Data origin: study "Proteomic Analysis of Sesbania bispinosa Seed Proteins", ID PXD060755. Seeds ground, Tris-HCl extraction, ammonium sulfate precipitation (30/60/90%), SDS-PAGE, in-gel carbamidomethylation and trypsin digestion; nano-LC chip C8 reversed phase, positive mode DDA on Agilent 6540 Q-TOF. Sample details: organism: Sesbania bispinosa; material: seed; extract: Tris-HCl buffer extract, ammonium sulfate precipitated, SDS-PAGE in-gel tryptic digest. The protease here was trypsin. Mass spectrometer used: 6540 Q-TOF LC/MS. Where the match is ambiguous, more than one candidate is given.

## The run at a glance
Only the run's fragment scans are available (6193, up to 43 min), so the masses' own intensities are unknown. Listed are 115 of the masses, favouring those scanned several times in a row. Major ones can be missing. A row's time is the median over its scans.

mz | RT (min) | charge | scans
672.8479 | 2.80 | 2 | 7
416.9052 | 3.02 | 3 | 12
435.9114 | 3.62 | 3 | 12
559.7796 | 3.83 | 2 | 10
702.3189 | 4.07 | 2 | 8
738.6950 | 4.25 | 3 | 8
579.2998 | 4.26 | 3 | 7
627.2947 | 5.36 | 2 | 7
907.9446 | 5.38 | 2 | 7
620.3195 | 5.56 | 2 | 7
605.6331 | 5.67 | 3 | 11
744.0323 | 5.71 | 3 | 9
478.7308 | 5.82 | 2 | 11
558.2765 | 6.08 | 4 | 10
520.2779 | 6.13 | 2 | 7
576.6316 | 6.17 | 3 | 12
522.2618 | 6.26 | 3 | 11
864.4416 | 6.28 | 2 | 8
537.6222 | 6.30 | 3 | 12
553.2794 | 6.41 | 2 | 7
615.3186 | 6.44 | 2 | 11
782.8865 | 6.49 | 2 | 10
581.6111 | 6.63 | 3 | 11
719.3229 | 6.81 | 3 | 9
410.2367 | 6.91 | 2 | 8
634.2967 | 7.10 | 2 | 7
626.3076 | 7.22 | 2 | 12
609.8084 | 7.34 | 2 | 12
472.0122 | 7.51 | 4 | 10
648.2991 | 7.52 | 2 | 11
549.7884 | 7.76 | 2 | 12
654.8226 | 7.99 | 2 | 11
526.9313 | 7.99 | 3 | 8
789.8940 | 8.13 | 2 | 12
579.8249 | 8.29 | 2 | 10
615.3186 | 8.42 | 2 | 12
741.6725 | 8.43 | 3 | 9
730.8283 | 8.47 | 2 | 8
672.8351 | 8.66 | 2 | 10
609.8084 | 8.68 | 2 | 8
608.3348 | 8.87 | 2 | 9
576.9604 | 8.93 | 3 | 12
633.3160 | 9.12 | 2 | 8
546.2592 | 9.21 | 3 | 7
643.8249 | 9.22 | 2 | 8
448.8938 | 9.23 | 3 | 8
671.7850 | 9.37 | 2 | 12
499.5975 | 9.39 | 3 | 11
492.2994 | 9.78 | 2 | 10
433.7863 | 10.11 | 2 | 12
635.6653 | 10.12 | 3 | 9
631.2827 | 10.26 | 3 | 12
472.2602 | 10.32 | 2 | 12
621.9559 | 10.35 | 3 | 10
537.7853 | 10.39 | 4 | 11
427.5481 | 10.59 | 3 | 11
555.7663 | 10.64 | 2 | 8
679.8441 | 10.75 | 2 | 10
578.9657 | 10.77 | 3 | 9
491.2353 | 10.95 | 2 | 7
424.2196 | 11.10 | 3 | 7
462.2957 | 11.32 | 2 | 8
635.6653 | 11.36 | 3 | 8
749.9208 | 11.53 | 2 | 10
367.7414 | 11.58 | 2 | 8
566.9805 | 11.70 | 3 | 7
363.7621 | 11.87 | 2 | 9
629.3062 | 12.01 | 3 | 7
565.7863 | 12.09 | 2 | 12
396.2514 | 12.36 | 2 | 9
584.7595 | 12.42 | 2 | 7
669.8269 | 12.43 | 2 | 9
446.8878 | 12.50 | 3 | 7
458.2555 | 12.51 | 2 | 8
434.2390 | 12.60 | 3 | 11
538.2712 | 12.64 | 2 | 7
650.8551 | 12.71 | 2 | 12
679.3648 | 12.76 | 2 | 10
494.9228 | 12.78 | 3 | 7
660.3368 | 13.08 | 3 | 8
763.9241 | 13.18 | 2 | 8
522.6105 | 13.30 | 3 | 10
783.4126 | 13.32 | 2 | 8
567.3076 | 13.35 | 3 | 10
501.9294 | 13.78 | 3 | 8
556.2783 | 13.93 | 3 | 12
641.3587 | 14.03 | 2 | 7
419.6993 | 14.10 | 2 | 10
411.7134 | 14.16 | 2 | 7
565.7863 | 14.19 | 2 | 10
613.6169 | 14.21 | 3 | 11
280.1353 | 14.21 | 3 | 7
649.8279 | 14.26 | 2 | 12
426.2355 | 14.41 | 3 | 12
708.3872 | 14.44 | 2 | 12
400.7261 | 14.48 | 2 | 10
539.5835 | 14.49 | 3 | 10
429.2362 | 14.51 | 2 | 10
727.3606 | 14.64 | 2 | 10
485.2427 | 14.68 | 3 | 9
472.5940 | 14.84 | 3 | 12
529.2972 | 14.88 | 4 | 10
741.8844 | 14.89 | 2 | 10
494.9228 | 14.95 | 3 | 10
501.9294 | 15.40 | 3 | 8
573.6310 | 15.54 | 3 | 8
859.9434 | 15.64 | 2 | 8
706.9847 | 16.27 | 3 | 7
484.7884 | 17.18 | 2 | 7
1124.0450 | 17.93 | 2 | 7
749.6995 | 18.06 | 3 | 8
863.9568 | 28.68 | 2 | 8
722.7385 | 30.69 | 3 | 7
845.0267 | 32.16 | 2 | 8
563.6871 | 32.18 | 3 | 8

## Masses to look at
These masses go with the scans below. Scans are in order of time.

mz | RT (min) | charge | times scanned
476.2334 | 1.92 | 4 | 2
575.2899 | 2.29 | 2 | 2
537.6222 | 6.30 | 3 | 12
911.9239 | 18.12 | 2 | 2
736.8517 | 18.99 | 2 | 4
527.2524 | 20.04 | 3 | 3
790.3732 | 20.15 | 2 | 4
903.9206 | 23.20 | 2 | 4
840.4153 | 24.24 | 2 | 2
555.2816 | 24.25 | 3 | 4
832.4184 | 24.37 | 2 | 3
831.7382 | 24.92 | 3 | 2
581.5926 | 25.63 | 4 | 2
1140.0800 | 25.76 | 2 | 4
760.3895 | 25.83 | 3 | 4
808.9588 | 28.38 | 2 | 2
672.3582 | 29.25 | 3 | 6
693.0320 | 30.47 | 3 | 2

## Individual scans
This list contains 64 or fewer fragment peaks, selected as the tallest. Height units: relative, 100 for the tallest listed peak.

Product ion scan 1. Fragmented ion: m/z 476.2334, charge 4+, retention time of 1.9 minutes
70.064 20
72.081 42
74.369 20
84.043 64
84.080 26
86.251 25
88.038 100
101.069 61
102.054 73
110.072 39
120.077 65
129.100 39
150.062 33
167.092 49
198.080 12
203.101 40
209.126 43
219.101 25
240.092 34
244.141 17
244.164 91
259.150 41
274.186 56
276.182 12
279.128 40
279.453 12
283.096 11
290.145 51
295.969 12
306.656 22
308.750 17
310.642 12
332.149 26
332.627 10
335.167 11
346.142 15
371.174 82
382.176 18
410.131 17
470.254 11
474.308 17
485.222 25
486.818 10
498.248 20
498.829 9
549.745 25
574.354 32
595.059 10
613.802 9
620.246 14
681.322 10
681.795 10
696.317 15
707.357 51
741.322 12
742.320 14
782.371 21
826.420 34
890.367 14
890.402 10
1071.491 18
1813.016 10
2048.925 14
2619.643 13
Possible sequences:
#1 RFGHNEIDEPSFTQPK, probability 90%
Identified fragments: 70.064 imm. P | 84.043 imm. E-H2O | 84.080 imm. K-NH3 | 88.038 imm. D | 101.069 imm. Q | 102.054 imm. E | 110.072 imm. H | 120.077 imm. F | 129.100 y1-H2O | 244.164 y2 | 276.182 a2 | 306.656 b5(2+) | 371.174 b6(2+) | 470.254 a4 | 485.222 b8(2+) | 498.248 b4 | 549.745 b9(2+) | 707.357 y6 | 741.322 b6

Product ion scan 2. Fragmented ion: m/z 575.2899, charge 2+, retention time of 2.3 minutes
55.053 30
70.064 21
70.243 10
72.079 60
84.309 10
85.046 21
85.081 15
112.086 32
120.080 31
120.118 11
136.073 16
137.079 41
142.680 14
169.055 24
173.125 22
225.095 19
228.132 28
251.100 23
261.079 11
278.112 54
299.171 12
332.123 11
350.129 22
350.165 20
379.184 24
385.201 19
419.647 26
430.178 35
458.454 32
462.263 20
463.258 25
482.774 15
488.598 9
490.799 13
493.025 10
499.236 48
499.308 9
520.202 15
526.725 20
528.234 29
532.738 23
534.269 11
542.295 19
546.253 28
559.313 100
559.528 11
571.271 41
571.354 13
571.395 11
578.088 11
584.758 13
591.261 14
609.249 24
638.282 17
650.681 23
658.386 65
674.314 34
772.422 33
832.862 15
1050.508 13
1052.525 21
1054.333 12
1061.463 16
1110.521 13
Possible sequences:
#1 VDYNVPSISR, probability 90%
Identified fragments: 70.064 imm. P | 72.079 imm. V | 112.086 imm. R-NH3 | 136.073 imm. Y | 350.165 a3 | 385.201 internal-PSIS | 462.263 y4 | 559.313 y5 | 658.386 y6 | 772.422 y7 | 1050.508 y9

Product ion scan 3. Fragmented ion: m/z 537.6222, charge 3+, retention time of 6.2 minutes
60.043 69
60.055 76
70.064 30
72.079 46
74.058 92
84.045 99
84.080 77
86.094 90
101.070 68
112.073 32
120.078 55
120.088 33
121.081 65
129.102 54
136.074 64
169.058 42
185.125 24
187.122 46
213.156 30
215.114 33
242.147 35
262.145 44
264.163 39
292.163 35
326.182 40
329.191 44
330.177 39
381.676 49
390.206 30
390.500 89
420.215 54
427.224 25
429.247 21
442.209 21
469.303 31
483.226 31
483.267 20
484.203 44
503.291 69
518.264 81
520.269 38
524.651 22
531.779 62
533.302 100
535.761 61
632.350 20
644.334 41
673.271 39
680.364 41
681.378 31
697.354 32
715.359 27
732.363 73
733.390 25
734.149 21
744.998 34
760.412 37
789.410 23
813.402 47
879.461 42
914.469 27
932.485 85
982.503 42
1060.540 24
Possible sequences:
#1 KYQLFAQTLQQSR, probability 99%
Identified fragments: 60.043 imm. S | 74.058 imm. T | 84.045 imm. Q-NH3 | 84.080 imm. K-NH3 | 86.094 imm. L/I | 101.070 imm. Q | 120.078 imm. F | 136.074 imm. Y | 262.145 y2 | 264.163 a2 | 292.163 b2 | 390.206 y3 | 420.215 b3 | 518.264 y4 | 533.302 b4 | 680.364 b5 | 681.378 b5 13C | 715.359 y6-NH3 | 733.390 b6-H2O | 879.461 b7 | 914.469 y8-NH3 | 1060.540 y9-H2O

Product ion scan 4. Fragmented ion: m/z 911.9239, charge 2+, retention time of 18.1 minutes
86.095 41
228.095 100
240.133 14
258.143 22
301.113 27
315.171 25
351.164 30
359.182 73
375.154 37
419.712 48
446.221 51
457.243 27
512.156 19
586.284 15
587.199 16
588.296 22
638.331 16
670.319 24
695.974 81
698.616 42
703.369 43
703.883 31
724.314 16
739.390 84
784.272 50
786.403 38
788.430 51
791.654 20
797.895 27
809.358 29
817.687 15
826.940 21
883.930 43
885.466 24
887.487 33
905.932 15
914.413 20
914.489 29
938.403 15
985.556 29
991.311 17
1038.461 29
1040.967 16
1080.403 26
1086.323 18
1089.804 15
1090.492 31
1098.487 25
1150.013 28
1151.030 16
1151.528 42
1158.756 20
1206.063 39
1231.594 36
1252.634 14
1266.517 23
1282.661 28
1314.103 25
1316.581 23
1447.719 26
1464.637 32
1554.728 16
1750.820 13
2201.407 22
Possible sequences:
#1 STGISLYYEM[Oxidation]SDEALK, probability 90%
Identified fragments: 86.095 imm. L/I | 228.095 b3-H2O | 359.182 b4 | 446.221 b5 | 724.314 y12-NH3(2+) | 809.358 y7 | 938.403 y8 | 1464.637 y12

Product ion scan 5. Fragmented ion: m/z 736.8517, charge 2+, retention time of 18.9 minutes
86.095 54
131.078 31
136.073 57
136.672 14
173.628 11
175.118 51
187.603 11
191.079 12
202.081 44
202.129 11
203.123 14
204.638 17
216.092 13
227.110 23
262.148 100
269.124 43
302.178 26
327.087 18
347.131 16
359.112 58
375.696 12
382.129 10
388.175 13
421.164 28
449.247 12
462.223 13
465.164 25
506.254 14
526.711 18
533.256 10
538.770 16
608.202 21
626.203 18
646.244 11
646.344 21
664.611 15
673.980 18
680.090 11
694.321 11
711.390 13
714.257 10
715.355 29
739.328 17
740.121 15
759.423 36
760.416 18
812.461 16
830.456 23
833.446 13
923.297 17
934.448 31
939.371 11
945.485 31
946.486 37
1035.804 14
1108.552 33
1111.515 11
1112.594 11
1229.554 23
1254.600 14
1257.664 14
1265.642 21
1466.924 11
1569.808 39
Possible sequences:
#1 SNYYDALLAAESR, probability 99%
Identified fragments: 86.095 imm. L/I | 136.073 imm. Y | 175.118 y1 | 202.081 b2 | 262.148 y2 | 347.131 b3-H2O | 462.223 y4 | 533.256 y5 | 626.203 b5-NH3 | 646.344 y6 | 714.257 b6 | 759.423 y7 | 760.416 y7 13C | 812.461 y8-H2O | 830.456 y8 | 945.485 y9 | 1108.552 y10 | 1254.600 y11-NH3

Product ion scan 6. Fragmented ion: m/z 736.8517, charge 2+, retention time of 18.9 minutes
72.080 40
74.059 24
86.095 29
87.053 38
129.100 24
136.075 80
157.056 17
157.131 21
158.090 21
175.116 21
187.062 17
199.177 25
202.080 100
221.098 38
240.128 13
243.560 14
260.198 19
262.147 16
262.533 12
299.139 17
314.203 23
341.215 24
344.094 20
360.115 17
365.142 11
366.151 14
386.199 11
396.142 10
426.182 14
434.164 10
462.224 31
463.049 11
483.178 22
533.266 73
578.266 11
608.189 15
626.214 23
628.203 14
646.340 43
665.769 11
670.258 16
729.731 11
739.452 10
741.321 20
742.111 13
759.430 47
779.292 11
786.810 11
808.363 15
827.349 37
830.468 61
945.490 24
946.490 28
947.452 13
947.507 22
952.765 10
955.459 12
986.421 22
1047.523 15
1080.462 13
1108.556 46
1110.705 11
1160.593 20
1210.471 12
Same precursor as scan 5 and at about the same time. Recurring here: that scan's y2, y4, y5, y6, y7, y8, y9 and y10.
Possible sequences:
#1 SNYYDALLAAESR, probability 99%
Identified fragments: 86.095 imm. L/I | 87.053 imm. N | 136.075 imm. Y | 158.090 y1-NH3 | 175.116 y1 | 202.080 b2 | 262.147 y2 | 365.142 b3 | 462.224 y4 | 533.266 y5 | 626.214 b5-NH3 | 646.340 y6 | 759.430 y7 | 827.349 b7 | 830.468 y8 | 945.490 y9 | 946.490 y9 13C | 947.507 y9 13C2 | 1108.556 y10

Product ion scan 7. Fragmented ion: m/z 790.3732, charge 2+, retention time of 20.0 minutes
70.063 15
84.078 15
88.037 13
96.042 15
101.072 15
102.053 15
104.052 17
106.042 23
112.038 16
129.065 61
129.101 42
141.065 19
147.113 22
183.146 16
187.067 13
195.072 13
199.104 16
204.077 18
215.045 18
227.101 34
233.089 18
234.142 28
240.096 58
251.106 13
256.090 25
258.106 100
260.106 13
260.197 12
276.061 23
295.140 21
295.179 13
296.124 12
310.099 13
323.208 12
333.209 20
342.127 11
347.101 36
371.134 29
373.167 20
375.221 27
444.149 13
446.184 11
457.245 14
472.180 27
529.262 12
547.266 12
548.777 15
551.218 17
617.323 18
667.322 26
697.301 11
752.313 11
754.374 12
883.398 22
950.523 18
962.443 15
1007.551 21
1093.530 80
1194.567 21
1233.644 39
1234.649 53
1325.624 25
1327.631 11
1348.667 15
Possible sequences:
#1 AC[Carbamidomethyl]DPEGPLMLYVSK, probability 99%
Identified fragments: 70.063 imm. P | 84.078 imm. K-NH3 | 88.037 imm. D | 102.053 imm. E | 104.052 imm. M | 129.101 y1-H2O | 147.113 y1 | 204.077 a2 | 234.142 y2 | 333.209 y3 | 347.101 b3 | 444.149 b4 | 617.323 y11(2+) | 950.523 y8 | 1007.551 y9 | 1233.644 y11 | 1234.649 y11 13C | 1348.667 y12

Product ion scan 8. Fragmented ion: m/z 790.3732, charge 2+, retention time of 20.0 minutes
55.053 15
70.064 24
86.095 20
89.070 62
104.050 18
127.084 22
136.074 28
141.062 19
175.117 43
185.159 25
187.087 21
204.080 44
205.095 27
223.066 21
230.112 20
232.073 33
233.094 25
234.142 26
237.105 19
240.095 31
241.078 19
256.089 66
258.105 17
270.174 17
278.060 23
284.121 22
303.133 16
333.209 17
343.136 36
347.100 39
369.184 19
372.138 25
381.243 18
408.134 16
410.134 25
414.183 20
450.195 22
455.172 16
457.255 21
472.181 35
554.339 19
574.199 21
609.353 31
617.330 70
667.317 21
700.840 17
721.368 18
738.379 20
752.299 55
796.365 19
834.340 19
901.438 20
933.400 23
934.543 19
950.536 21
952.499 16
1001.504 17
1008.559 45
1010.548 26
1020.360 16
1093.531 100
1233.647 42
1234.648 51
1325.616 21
The same precursor as scan 7 and at about the same time. The peaks in common include that scan's b3, y2, y3, y8, y11 and y11(2+).
Possible sequences:
#1 AC[Carbamidomethyl]DPEGPLMLYVSK, probability 90%
Identified fragments: 70.064 imm. P | 86.095 imm. L/I | 104.050 imm. M | 136.074 imm. Y | 204.080 a2 | 232.073 b2 | 234.142 y2 | 284.121 internal-PEG | 333.209 y3 | 347.100 b3 | 609.353 y5 | 617.330 y11(2+) | 950.536 y8 | 1233.647 y11 | 1234.648 y11 13C

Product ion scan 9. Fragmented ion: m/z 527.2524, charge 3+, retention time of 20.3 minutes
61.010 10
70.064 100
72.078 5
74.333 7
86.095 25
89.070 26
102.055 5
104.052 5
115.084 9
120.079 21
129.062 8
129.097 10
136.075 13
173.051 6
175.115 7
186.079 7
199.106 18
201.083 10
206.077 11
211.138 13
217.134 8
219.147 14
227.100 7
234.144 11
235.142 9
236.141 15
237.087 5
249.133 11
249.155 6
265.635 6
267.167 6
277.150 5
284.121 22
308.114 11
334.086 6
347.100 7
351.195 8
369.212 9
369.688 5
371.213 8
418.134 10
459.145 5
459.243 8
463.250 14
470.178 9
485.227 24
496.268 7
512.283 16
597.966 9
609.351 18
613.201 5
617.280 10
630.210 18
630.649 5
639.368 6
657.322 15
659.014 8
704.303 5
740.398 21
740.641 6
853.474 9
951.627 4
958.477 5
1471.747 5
Same neutral mass as scan 8, in a different charge state and at about the same time. The peaks in common include that scan's b3, y2 and y5.
Possible sequences:
#1 AC[Carbamidomethyl]DPEGPLMLYVSK, probability 99%
Identified fragments: 70.064 imm. P | 72.078 imm. V | 86.095 imm. L/I | 102.055 imm. E | 104.052 imm. M | 129.097 y1-H2O | 136.075 imm. Y | 234.144 y2 | 284.121 internal-PEG | 347.100 b3 | 463.250 internal-LYVS | 496.268 y4 | 609.351 y5 | 630.210 b6 | 740.398 y6 | 853.474 y7

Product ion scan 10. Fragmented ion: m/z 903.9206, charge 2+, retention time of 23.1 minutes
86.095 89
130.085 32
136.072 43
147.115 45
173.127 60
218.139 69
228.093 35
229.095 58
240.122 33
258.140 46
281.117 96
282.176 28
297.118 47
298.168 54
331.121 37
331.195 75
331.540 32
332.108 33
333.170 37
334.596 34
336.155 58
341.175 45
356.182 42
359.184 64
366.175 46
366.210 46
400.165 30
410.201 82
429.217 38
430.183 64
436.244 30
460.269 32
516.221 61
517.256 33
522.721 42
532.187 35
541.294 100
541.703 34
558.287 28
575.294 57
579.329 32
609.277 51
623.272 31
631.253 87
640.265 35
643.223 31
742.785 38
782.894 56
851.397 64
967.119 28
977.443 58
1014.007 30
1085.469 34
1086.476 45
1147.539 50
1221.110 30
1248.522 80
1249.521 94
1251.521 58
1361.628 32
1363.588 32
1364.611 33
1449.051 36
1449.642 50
Possible sequences:
#1 STGISLYYEMSDEALK, probability 90%
Identified fragments: 86.095 imm. L/I | 130.085 y1-NH3 | 136.072 imm. Y | 147.115 y1 | 228.093 b3-H2O | 258.140 internal-GIS | 331.195 a4 | 332.108 internal-SDE | 341.175 b4-H2O | 359.184 b4 | 460.269 y4 | 541.294 b6-H2O | 575.294 y5 | 851.397 y15-H2O(2+) | 1085.469 y9 | 1086.476 y9 13C | 1248.522 y10 | 1249.521 y10 13C | 1361.628 y11

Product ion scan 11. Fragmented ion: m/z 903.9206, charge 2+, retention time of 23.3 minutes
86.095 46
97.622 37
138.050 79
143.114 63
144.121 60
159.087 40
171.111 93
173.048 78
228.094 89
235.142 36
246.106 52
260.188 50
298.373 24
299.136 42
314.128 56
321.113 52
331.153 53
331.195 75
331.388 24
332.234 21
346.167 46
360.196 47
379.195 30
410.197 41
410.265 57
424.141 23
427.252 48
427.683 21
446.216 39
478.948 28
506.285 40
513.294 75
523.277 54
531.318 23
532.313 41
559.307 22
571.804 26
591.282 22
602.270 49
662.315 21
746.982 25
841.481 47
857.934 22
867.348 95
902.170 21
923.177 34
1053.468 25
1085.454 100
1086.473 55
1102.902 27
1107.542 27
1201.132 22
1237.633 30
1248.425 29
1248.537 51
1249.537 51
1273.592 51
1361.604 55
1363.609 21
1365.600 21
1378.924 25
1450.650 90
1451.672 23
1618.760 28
Same precursor as scan 10 and at about the same time. The peaks in common include that scan's y9, y10 and y11.
Possible sequences:
#1 STGISLYYEMSDEALK, probability 90%
Identified fragments: 86.095 imm. L/I | 228.094 b3-H2O | 246.106 b3 | 260.188 y2 | 446.216 b5 | 559.307 b6 | 662.315 y6 | 1085.454 y9 | 1086.473 y9 13C | 1248.537 y10 | 1249.537 y10 13C | 1361.604 y11 | 1618.760 y14

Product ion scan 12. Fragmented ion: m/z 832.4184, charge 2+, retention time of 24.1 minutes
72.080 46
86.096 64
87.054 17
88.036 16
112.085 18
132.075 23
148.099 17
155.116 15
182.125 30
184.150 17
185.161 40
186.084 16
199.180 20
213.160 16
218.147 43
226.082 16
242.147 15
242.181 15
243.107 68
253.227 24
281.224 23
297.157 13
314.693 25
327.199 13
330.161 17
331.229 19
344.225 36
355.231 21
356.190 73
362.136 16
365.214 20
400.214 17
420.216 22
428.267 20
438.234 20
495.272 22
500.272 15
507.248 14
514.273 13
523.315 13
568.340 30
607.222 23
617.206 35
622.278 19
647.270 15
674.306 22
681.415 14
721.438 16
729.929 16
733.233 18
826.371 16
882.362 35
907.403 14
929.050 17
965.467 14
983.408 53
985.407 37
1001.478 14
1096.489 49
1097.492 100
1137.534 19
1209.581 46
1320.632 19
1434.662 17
Possible sequences:
#1 VLNQLLTEMDGMTAK, probability 99%
Identified fragments: 72.080 imm. V | 86.096 imm. L/I | 87.054 imm. N | 88.036 imm. D | 185.161 a2 | 213.160 b2 | 218.147 y2 | 327.199 b3 | 355.231 internal-QLL | 356.190 internal-LNQ | 362.136 internal-TEM | 438.234 b4-NH3 | 507.248 y5 | 568.340 b5 | 622.278 y6 | 681.415 b6 | 882.362 y8 | 983.408 y9 | 1096.489 y10 | 1209.581 y11 | 1434.662 y13-NH3

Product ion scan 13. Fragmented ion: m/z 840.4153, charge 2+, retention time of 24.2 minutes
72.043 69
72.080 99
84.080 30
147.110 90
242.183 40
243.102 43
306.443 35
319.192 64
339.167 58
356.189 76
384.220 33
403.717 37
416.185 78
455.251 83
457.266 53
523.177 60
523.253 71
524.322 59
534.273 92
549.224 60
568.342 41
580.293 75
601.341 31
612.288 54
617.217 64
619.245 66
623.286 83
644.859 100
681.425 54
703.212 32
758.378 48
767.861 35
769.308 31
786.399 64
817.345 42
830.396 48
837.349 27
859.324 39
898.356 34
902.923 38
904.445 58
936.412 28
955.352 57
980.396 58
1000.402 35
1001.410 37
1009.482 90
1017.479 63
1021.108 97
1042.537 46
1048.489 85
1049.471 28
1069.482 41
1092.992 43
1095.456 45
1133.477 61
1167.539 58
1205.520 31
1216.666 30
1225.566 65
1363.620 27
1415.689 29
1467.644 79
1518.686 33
Relative to scan 12, this peptide measures about 15.99 Da heavier. Recurring here: scan 12's b5 and b6. Moved by the same mass: scan 12's y5 to 523.253, y8 to 898.356, y11 to 1225.566.
Possible sequences:
#1 VLNQLLTEMDGM[Oxidation]TAK, probability 90%
#2 VLNQLLTEM[Oxidation]DGMTAK, probability 10%
Too few site-determining ions to place the modification firmly.
Identified fragments under the best match: 72.080 imm. V | 84.080 imm. K-NH3 | 147.110 y1 | 319.192 y3 | 356.189 internal-LNQ | 455.251 b4 | 523.253 y5 | 568.342 b5 | 681.425 b6 | 769.308 y7 | 898.356 y8 | 1042.537 b9 | 1048.489 y10-CH4SO | 1095.456 y10-NH3 | 1225.566 y11 | 1467.644 y13

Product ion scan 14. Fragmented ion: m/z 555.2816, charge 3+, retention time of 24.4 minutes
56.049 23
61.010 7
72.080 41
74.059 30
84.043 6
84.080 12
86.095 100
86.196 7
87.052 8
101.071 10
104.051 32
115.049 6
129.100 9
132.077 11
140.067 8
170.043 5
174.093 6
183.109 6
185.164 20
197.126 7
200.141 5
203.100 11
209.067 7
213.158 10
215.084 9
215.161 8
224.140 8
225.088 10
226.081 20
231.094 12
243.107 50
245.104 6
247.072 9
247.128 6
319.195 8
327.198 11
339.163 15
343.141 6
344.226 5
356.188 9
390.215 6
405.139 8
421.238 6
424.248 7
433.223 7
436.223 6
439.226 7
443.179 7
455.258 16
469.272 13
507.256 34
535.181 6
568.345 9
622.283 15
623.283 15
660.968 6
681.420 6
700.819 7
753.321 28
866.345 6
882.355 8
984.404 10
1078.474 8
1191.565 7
Same neutral mass as scan 12, in a different charge state and at about the same time. Recurring here: that scan's b2, b3, b5, b6, y5, y6 and y8.
Possible sequences:
#1 VLNQLLTEMDGMTAK, probability 99%
Identified fragments: 72.080 imm. V | 74.059 y1(2+) | 84.043 imm. E-H2O | 84.080 imm. K-NH3 | 86.095 imm. L/I | 87.052 imm. N | 101.071 imm. Q | 104.051 imm. M | 129.100 y1-H2O | 185.164 a2 | 200.141 y2-H2O | 203.100 internal-TE-CO | 213.158 b2 | 231.094 internal-TE | 243.107 internal-NQ | 247.072 internal-MD | 319.195 y3 | 327.198 b3 | 356.188 internal-LNQ | 405.139 internal-DGMT | 455.258 b4 | 469.272 internal-LNQL | 507.256 y5 | 568.345 b5 | 622.283 y6 | 681.420 b6 | 753.321 y7 | 882.355 y8 | 1078.474 y10-H2O | 1191.565 y11-H2O

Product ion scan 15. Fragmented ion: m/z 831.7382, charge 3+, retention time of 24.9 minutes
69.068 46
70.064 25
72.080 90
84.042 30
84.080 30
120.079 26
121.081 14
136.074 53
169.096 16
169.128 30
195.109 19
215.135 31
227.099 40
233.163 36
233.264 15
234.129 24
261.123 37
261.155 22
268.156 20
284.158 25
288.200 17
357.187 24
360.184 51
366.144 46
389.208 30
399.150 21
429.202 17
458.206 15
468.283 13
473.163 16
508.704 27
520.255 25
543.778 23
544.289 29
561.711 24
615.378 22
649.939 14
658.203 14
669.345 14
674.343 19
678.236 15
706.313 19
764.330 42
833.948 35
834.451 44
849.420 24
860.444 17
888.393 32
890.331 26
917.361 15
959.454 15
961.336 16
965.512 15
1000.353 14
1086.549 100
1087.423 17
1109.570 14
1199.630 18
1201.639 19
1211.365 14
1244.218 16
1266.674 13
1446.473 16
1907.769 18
Possible sequences:
#1 FLQMADDNPYVIPEMDPTLRK, probability 90%
Identified fragments: 70.064 imm. P | 72.080 imm. V | 84.042 imm. E-H2O | 84.080 imm. K-NH3 | 120.079 imm. F | 136.074 imm. Y | 233.163 a2 | 261.155 b2 | 360.184 internal-PYV | 389.208 b3 | 468.283 internal-PTLR | 473.163 internal-PEMD | 520.255 b4 | 543.778 y9(2+) | 544.289 y9(2+) 13C | 706.313 b6 | 860.444 y7 | 917.361 b8-H2O | 1086.549 y9 | 1199.630 y10

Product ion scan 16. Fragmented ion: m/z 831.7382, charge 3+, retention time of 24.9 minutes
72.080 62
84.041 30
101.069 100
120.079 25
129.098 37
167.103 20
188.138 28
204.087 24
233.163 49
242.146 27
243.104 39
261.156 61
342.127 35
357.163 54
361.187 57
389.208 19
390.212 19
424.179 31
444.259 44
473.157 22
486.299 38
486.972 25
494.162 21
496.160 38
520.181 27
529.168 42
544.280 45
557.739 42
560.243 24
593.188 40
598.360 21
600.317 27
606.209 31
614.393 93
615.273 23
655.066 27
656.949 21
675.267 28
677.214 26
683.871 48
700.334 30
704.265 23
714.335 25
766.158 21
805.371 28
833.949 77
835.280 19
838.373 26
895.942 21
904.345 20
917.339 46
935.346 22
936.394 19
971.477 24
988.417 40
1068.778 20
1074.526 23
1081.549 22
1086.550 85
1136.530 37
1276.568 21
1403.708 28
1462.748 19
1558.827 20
The same precursor as scan 15 and at about the same time. Shared peaks include scan 15's b2, b3 and y9.
Possible sequences:
#1 FLQMADDNPYVIPEMDPTLRK, probability 90%
Identified fragments: 72.080 imm. V | 84.041 imm. E-H2O | 101.069 imm. Q | 120.079 imm. F | 129.098 y1-H2O | 233.163 a2 | 261.156 b2 | 389.208 b3 | 600.317 y10(2+) | 614.393 y5 | 971.477 y8-H2O | 1086.550 y9 | 1276.568 b11-H2O | 1558.827 y13

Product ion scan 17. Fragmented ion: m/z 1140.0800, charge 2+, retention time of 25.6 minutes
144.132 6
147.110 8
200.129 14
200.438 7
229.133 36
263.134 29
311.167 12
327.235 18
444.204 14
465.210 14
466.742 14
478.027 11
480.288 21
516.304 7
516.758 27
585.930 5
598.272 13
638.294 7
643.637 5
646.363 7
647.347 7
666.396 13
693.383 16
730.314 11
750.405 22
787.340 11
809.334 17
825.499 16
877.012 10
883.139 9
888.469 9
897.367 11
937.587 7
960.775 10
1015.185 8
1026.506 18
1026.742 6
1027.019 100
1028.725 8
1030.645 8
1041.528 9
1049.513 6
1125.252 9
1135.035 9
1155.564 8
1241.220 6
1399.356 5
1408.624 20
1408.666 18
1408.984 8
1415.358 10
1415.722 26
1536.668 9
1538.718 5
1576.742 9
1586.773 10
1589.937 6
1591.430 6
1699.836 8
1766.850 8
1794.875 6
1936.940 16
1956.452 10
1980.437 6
Possible sequences:
#1 NLPPSAIGDPSNLDAMGLLAANK, probability 90%
Identified fragments: 147.110 y1 | 200.129 a2 | 516.304 y5 | 693.383 b7 | 750.405 b8 | 888.469 y9 | 1026.506 y21(2+) | 1049.513 b11 | 1576.742 b16-NH3 | 1586.773 y16 | 1699.836 y17 | 1936.940 y20-H2O

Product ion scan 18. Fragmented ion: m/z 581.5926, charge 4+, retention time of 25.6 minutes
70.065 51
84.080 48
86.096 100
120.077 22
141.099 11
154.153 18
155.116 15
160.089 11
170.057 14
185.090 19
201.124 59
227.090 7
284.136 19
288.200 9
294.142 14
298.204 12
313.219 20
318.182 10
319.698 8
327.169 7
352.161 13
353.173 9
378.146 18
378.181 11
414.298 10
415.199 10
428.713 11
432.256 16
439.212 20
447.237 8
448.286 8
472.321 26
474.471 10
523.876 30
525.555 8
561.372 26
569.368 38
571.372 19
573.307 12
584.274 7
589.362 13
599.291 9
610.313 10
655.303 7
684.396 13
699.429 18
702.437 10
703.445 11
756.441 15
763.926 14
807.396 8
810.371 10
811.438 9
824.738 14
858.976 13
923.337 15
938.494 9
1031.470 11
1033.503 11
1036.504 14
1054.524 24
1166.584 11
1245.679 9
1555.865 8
Possible sequences:
#1 KTVFIIGATNRPDIIDPALLR, probability 80%
Identified fragments: 70.065 imm. P | 84.080 imm. K-NH3 | 86.096 imm. L/I | 120.077 imm. F | 288.200 y2 | 298.204 internal-ALL | 472.321 y4 | 561.372 a5 | 569.368 y5 | 589.362 b5 | 684.396 y6 | 702.437 b6 | 763.926 b14(2+) | 811.438 y15(2+) | 858.976 y16-H2O(2+)

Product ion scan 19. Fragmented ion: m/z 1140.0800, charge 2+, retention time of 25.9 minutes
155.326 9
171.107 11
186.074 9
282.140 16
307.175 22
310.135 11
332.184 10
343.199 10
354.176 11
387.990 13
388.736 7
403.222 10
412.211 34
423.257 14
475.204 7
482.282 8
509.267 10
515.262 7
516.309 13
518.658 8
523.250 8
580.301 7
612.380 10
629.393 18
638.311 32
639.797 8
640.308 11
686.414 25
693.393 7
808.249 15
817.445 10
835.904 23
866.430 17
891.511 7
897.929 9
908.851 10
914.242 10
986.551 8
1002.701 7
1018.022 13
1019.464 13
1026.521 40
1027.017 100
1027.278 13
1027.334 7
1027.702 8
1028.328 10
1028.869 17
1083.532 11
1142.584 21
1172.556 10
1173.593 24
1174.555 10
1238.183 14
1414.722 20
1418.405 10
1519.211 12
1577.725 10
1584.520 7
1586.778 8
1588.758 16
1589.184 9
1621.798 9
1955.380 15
Same precursor as scan 17 and at about the same time. Recurring here: that scan's b7, y5, y16 and y21(2+).
Possible sequences:
#1 NLPPSAIGDPSNLDAMGLLAANK, probability 99%
Identified fragments: 282.140 internal-PPS | 307.175 b3-H2O | 332.184 y3 | 403.222 y4 | 412.211 internal-PSNL | 509.267 b5 | 516.309 y5 | 580.301 b6 | 612.380 y6-NH3 | 629.393 y6 | 686.414 y7 | 693.393 b7 | 817.445 y8 | 1018.022 y21-NH3(2+) | 1026.521 y21(2+) | 1414.722 y14 | 1586.778 y16

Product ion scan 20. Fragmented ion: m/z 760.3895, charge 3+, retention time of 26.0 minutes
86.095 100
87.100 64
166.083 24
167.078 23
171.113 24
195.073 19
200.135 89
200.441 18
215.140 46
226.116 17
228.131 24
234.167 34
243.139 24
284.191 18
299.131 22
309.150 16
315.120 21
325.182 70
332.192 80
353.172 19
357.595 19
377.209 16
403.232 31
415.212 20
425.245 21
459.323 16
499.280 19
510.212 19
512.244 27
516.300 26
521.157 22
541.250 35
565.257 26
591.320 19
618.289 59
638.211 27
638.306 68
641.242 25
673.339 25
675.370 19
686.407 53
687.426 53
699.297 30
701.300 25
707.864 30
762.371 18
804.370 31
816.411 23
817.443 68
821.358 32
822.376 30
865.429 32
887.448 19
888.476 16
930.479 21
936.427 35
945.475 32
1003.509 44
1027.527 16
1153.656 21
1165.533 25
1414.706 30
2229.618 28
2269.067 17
Same neutral mass as scan 19, in a different charge state and at about the same time. Recurring here: that scan's y3, y4, y5, y7, y8 and y14.
Possible sequences:
#1 NLPPSAIGDPSNLDAMGLLAANK, probability 90%
Identified fragments: 86.095 imm. L/I | 200.135 a2 | 228.131 b2 | 243.139 y2-H2O | 284.191 internal-GLL | 299.131 internal-PSN | 325.182 b3 | 332.192 y3 | 353.172 internal-PPSA | 403.232 y4 | 499.280 y5-NH3 | 516.300 y5 | 541.250 internal-PSAIGD | 675.370 b7-H2O | 686.407 y7 | 707.864 y14(2+) | 817.443 y8 | 865.429 b9 | 888.476 y9 | 945.475 b10-NH3 | 1003.509 y10 | 1414.706 y14

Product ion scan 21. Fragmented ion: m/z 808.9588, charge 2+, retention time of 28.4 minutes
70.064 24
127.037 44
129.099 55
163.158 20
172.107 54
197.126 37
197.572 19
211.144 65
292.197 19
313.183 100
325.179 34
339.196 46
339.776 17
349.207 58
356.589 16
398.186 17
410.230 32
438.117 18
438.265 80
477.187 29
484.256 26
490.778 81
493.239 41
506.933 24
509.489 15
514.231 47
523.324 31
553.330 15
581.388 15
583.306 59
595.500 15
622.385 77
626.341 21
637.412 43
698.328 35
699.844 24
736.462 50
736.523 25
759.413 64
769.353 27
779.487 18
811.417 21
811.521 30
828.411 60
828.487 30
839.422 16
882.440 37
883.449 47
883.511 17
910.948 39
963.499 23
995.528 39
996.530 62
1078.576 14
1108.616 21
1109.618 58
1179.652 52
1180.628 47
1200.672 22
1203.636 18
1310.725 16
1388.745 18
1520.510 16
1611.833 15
Possible sequences:
#1 VPLQAILLADSFTTK, probability 99%
Identified fragments: 70.064 imm. P | 129.099 y1-H2O | 197.126 b2 | 292.197 b3-H2O | 313.183 internal-LQA | 339.196 internal-PLQ | 349.207 y3 | 410.230 internal-PLQA | 438.265 b4 | 523.324 internal-PLQAI | 583.306 y5 | 622.385 b6 | 698.328 y6 | 759.413 y14(2+) | 769.353 y7 | 882.440 y8 | 995.528 y9 | 1108.616 y10 | 1179.652 y11

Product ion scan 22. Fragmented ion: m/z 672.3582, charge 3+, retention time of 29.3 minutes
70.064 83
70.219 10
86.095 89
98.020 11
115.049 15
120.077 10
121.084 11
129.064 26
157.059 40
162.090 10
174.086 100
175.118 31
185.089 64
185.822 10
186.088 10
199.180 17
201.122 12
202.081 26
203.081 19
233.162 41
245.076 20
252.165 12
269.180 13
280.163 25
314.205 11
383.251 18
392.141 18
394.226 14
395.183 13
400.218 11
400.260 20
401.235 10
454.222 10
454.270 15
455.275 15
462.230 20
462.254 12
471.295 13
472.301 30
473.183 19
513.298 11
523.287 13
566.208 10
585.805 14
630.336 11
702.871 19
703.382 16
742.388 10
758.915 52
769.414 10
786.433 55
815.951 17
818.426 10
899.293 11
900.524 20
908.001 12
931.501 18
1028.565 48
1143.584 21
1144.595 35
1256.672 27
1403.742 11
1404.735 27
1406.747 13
Possible sequences:
#1 NSPSIIFIDELDSIAPKR, probability 99%
Identified fragments: 70.064 imm. P | 86.095 imm. L/I | 120.077 imm. F | 174.086 a2 | 175.118 y1 | 185.089 internal-SP | 201.122 internal-SI | 202.081 b2 | 245.076 internal-DE | 314.205 internal-SII | 400.260 y3 | 454.270 y4-NH3 | 471.295 y4 | 473.183 internal-DELD | 758.915 y13(2+) | 769.414 y7-NH3 | 786.433 y7 | 1028.565 y9 | 1143.584 y10 | 1256.672 y11 | 1403.742 y12

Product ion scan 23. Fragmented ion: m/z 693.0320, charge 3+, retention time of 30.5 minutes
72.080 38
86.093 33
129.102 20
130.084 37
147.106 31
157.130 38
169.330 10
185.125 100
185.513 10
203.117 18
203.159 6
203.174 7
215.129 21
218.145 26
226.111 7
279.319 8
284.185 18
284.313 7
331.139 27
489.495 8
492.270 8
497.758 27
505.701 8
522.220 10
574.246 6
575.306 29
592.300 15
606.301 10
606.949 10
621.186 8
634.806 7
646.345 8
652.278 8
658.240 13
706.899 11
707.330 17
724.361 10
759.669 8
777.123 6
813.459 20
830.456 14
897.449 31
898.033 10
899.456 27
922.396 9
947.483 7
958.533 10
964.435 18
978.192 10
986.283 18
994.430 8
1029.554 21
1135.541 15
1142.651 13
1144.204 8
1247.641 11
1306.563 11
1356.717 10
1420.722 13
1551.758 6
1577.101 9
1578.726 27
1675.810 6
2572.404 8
Possible sequences:
#1 ALVM[Oxidation]LEDFLAQALANKDAK, probability 99%
Identified fragments: 72.080 imm. V | 86.093 imm. L/I | 129.102 y1-H2O | 130.084 y1-NH3 | 147.106 y1 | 157.130 a2 | 185.125 b2 | 218.145 y2 | 284.185 b3 | 575.306 y5 | 646.345 y6 | 813.459 y8-NH3 | 830.456 y8 | 897.449 y16(2+) | 958.533 y9 | 1029.554 y10 | 1142.651 y11 | 1247.641 b11

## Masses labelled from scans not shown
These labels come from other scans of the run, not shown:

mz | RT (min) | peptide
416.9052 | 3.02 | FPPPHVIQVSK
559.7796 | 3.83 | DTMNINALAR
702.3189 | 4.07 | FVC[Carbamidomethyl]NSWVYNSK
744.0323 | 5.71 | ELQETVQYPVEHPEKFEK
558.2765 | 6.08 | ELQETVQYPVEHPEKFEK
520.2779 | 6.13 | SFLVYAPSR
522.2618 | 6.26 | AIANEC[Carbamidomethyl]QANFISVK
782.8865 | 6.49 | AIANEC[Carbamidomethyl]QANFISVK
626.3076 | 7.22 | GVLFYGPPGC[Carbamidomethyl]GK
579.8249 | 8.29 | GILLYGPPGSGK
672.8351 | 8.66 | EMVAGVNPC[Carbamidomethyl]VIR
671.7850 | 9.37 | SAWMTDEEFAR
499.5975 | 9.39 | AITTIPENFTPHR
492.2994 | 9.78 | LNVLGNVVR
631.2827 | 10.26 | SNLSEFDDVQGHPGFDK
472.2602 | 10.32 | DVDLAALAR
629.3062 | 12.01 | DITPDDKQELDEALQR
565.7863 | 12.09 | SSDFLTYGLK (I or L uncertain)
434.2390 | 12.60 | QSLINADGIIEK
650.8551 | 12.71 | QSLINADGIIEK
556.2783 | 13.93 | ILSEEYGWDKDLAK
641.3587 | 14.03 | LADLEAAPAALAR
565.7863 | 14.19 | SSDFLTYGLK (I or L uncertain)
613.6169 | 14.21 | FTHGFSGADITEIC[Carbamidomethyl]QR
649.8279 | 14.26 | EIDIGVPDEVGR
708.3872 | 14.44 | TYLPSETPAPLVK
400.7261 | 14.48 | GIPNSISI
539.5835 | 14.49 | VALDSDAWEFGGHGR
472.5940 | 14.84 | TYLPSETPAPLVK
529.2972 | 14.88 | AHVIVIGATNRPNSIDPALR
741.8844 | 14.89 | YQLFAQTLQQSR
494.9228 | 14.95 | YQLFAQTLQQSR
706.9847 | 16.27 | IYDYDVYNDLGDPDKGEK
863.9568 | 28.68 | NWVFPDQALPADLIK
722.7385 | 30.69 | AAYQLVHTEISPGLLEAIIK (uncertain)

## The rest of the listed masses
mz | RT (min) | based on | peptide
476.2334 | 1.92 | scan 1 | RFGHNEIDEPSFTQPK
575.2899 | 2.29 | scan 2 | VDYNVPSISR
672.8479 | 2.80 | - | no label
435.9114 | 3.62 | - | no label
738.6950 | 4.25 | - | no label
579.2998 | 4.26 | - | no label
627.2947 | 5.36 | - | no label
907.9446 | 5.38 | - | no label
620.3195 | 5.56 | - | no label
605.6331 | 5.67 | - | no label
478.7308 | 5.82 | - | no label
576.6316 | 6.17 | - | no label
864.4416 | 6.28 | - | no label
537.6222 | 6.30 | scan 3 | KYQLFAQTLQQSR
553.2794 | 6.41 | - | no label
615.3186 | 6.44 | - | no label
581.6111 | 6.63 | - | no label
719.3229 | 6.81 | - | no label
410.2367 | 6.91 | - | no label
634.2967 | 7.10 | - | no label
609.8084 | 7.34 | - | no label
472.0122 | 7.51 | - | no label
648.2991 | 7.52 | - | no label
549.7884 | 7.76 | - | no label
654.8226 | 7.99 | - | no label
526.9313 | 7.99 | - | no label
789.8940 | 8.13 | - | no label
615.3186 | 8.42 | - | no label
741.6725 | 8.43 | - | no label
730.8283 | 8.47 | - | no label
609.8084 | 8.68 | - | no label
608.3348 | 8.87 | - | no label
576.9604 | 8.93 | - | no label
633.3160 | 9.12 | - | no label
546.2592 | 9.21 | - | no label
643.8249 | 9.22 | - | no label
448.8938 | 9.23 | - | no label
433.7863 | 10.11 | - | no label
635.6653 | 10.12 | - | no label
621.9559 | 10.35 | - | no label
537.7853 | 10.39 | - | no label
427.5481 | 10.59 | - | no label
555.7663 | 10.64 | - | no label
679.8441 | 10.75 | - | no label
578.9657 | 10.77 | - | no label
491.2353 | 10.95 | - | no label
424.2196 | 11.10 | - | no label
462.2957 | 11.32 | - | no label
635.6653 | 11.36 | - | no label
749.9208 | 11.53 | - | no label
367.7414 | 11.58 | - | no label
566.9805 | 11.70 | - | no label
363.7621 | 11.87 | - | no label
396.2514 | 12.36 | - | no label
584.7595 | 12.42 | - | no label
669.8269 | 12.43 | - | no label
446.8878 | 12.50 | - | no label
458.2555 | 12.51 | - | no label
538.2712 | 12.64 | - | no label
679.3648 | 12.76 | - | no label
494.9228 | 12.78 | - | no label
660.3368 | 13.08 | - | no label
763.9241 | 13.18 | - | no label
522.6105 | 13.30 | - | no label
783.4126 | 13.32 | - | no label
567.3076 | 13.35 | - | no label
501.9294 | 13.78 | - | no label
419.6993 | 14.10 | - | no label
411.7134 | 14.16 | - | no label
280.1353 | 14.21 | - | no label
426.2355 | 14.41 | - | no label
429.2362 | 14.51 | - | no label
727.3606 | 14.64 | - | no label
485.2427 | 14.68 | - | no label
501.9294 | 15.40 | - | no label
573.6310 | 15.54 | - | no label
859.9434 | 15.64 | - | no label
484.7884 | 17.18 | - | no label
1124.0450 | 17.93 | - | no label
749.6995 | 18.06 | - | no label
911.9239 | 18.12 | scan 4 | STGISLYYEM[Oxidation]SDEALK
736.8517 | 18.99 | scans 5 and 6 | SNYYDALLAAESR
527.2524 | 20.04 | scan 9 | AC[Carbamidomethyl]DPEGPLMLYVSK
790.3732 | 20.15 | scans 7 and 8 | AC[Carbamidomethyl]DPEGPLMLYVSK
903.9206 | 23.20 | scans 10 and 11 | STGISLYYEMSDEALK
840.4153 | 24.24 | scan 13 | VLNQLLTEMDGM[Oxidation]TAK (site uncertain)
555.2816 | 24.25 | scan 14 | VLNQLLTEMDGMTAK
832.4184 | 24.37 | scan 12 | VLNQLLTEMDGMTAK
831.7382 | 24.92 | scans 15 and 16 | FLQMADDNPYVIPEMDPTLRK
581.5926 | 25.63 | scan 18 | KTVFIIGATNRPDIIDPALLR (uncertain)
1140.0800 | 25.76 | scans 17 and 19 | NLPPSAIGDPSNLDAMGLLAANK
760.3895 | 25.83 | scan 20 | NLPPSAIGDPSNLDAMGLLAANK
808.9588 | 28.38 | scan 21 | VPLQAILLADSFTTK
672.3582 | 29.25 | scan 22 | NSPSIIFIDELDSIAPKR
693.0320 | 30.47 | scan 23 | ALVM[Oxidation]LEDFLAQALANKDAK
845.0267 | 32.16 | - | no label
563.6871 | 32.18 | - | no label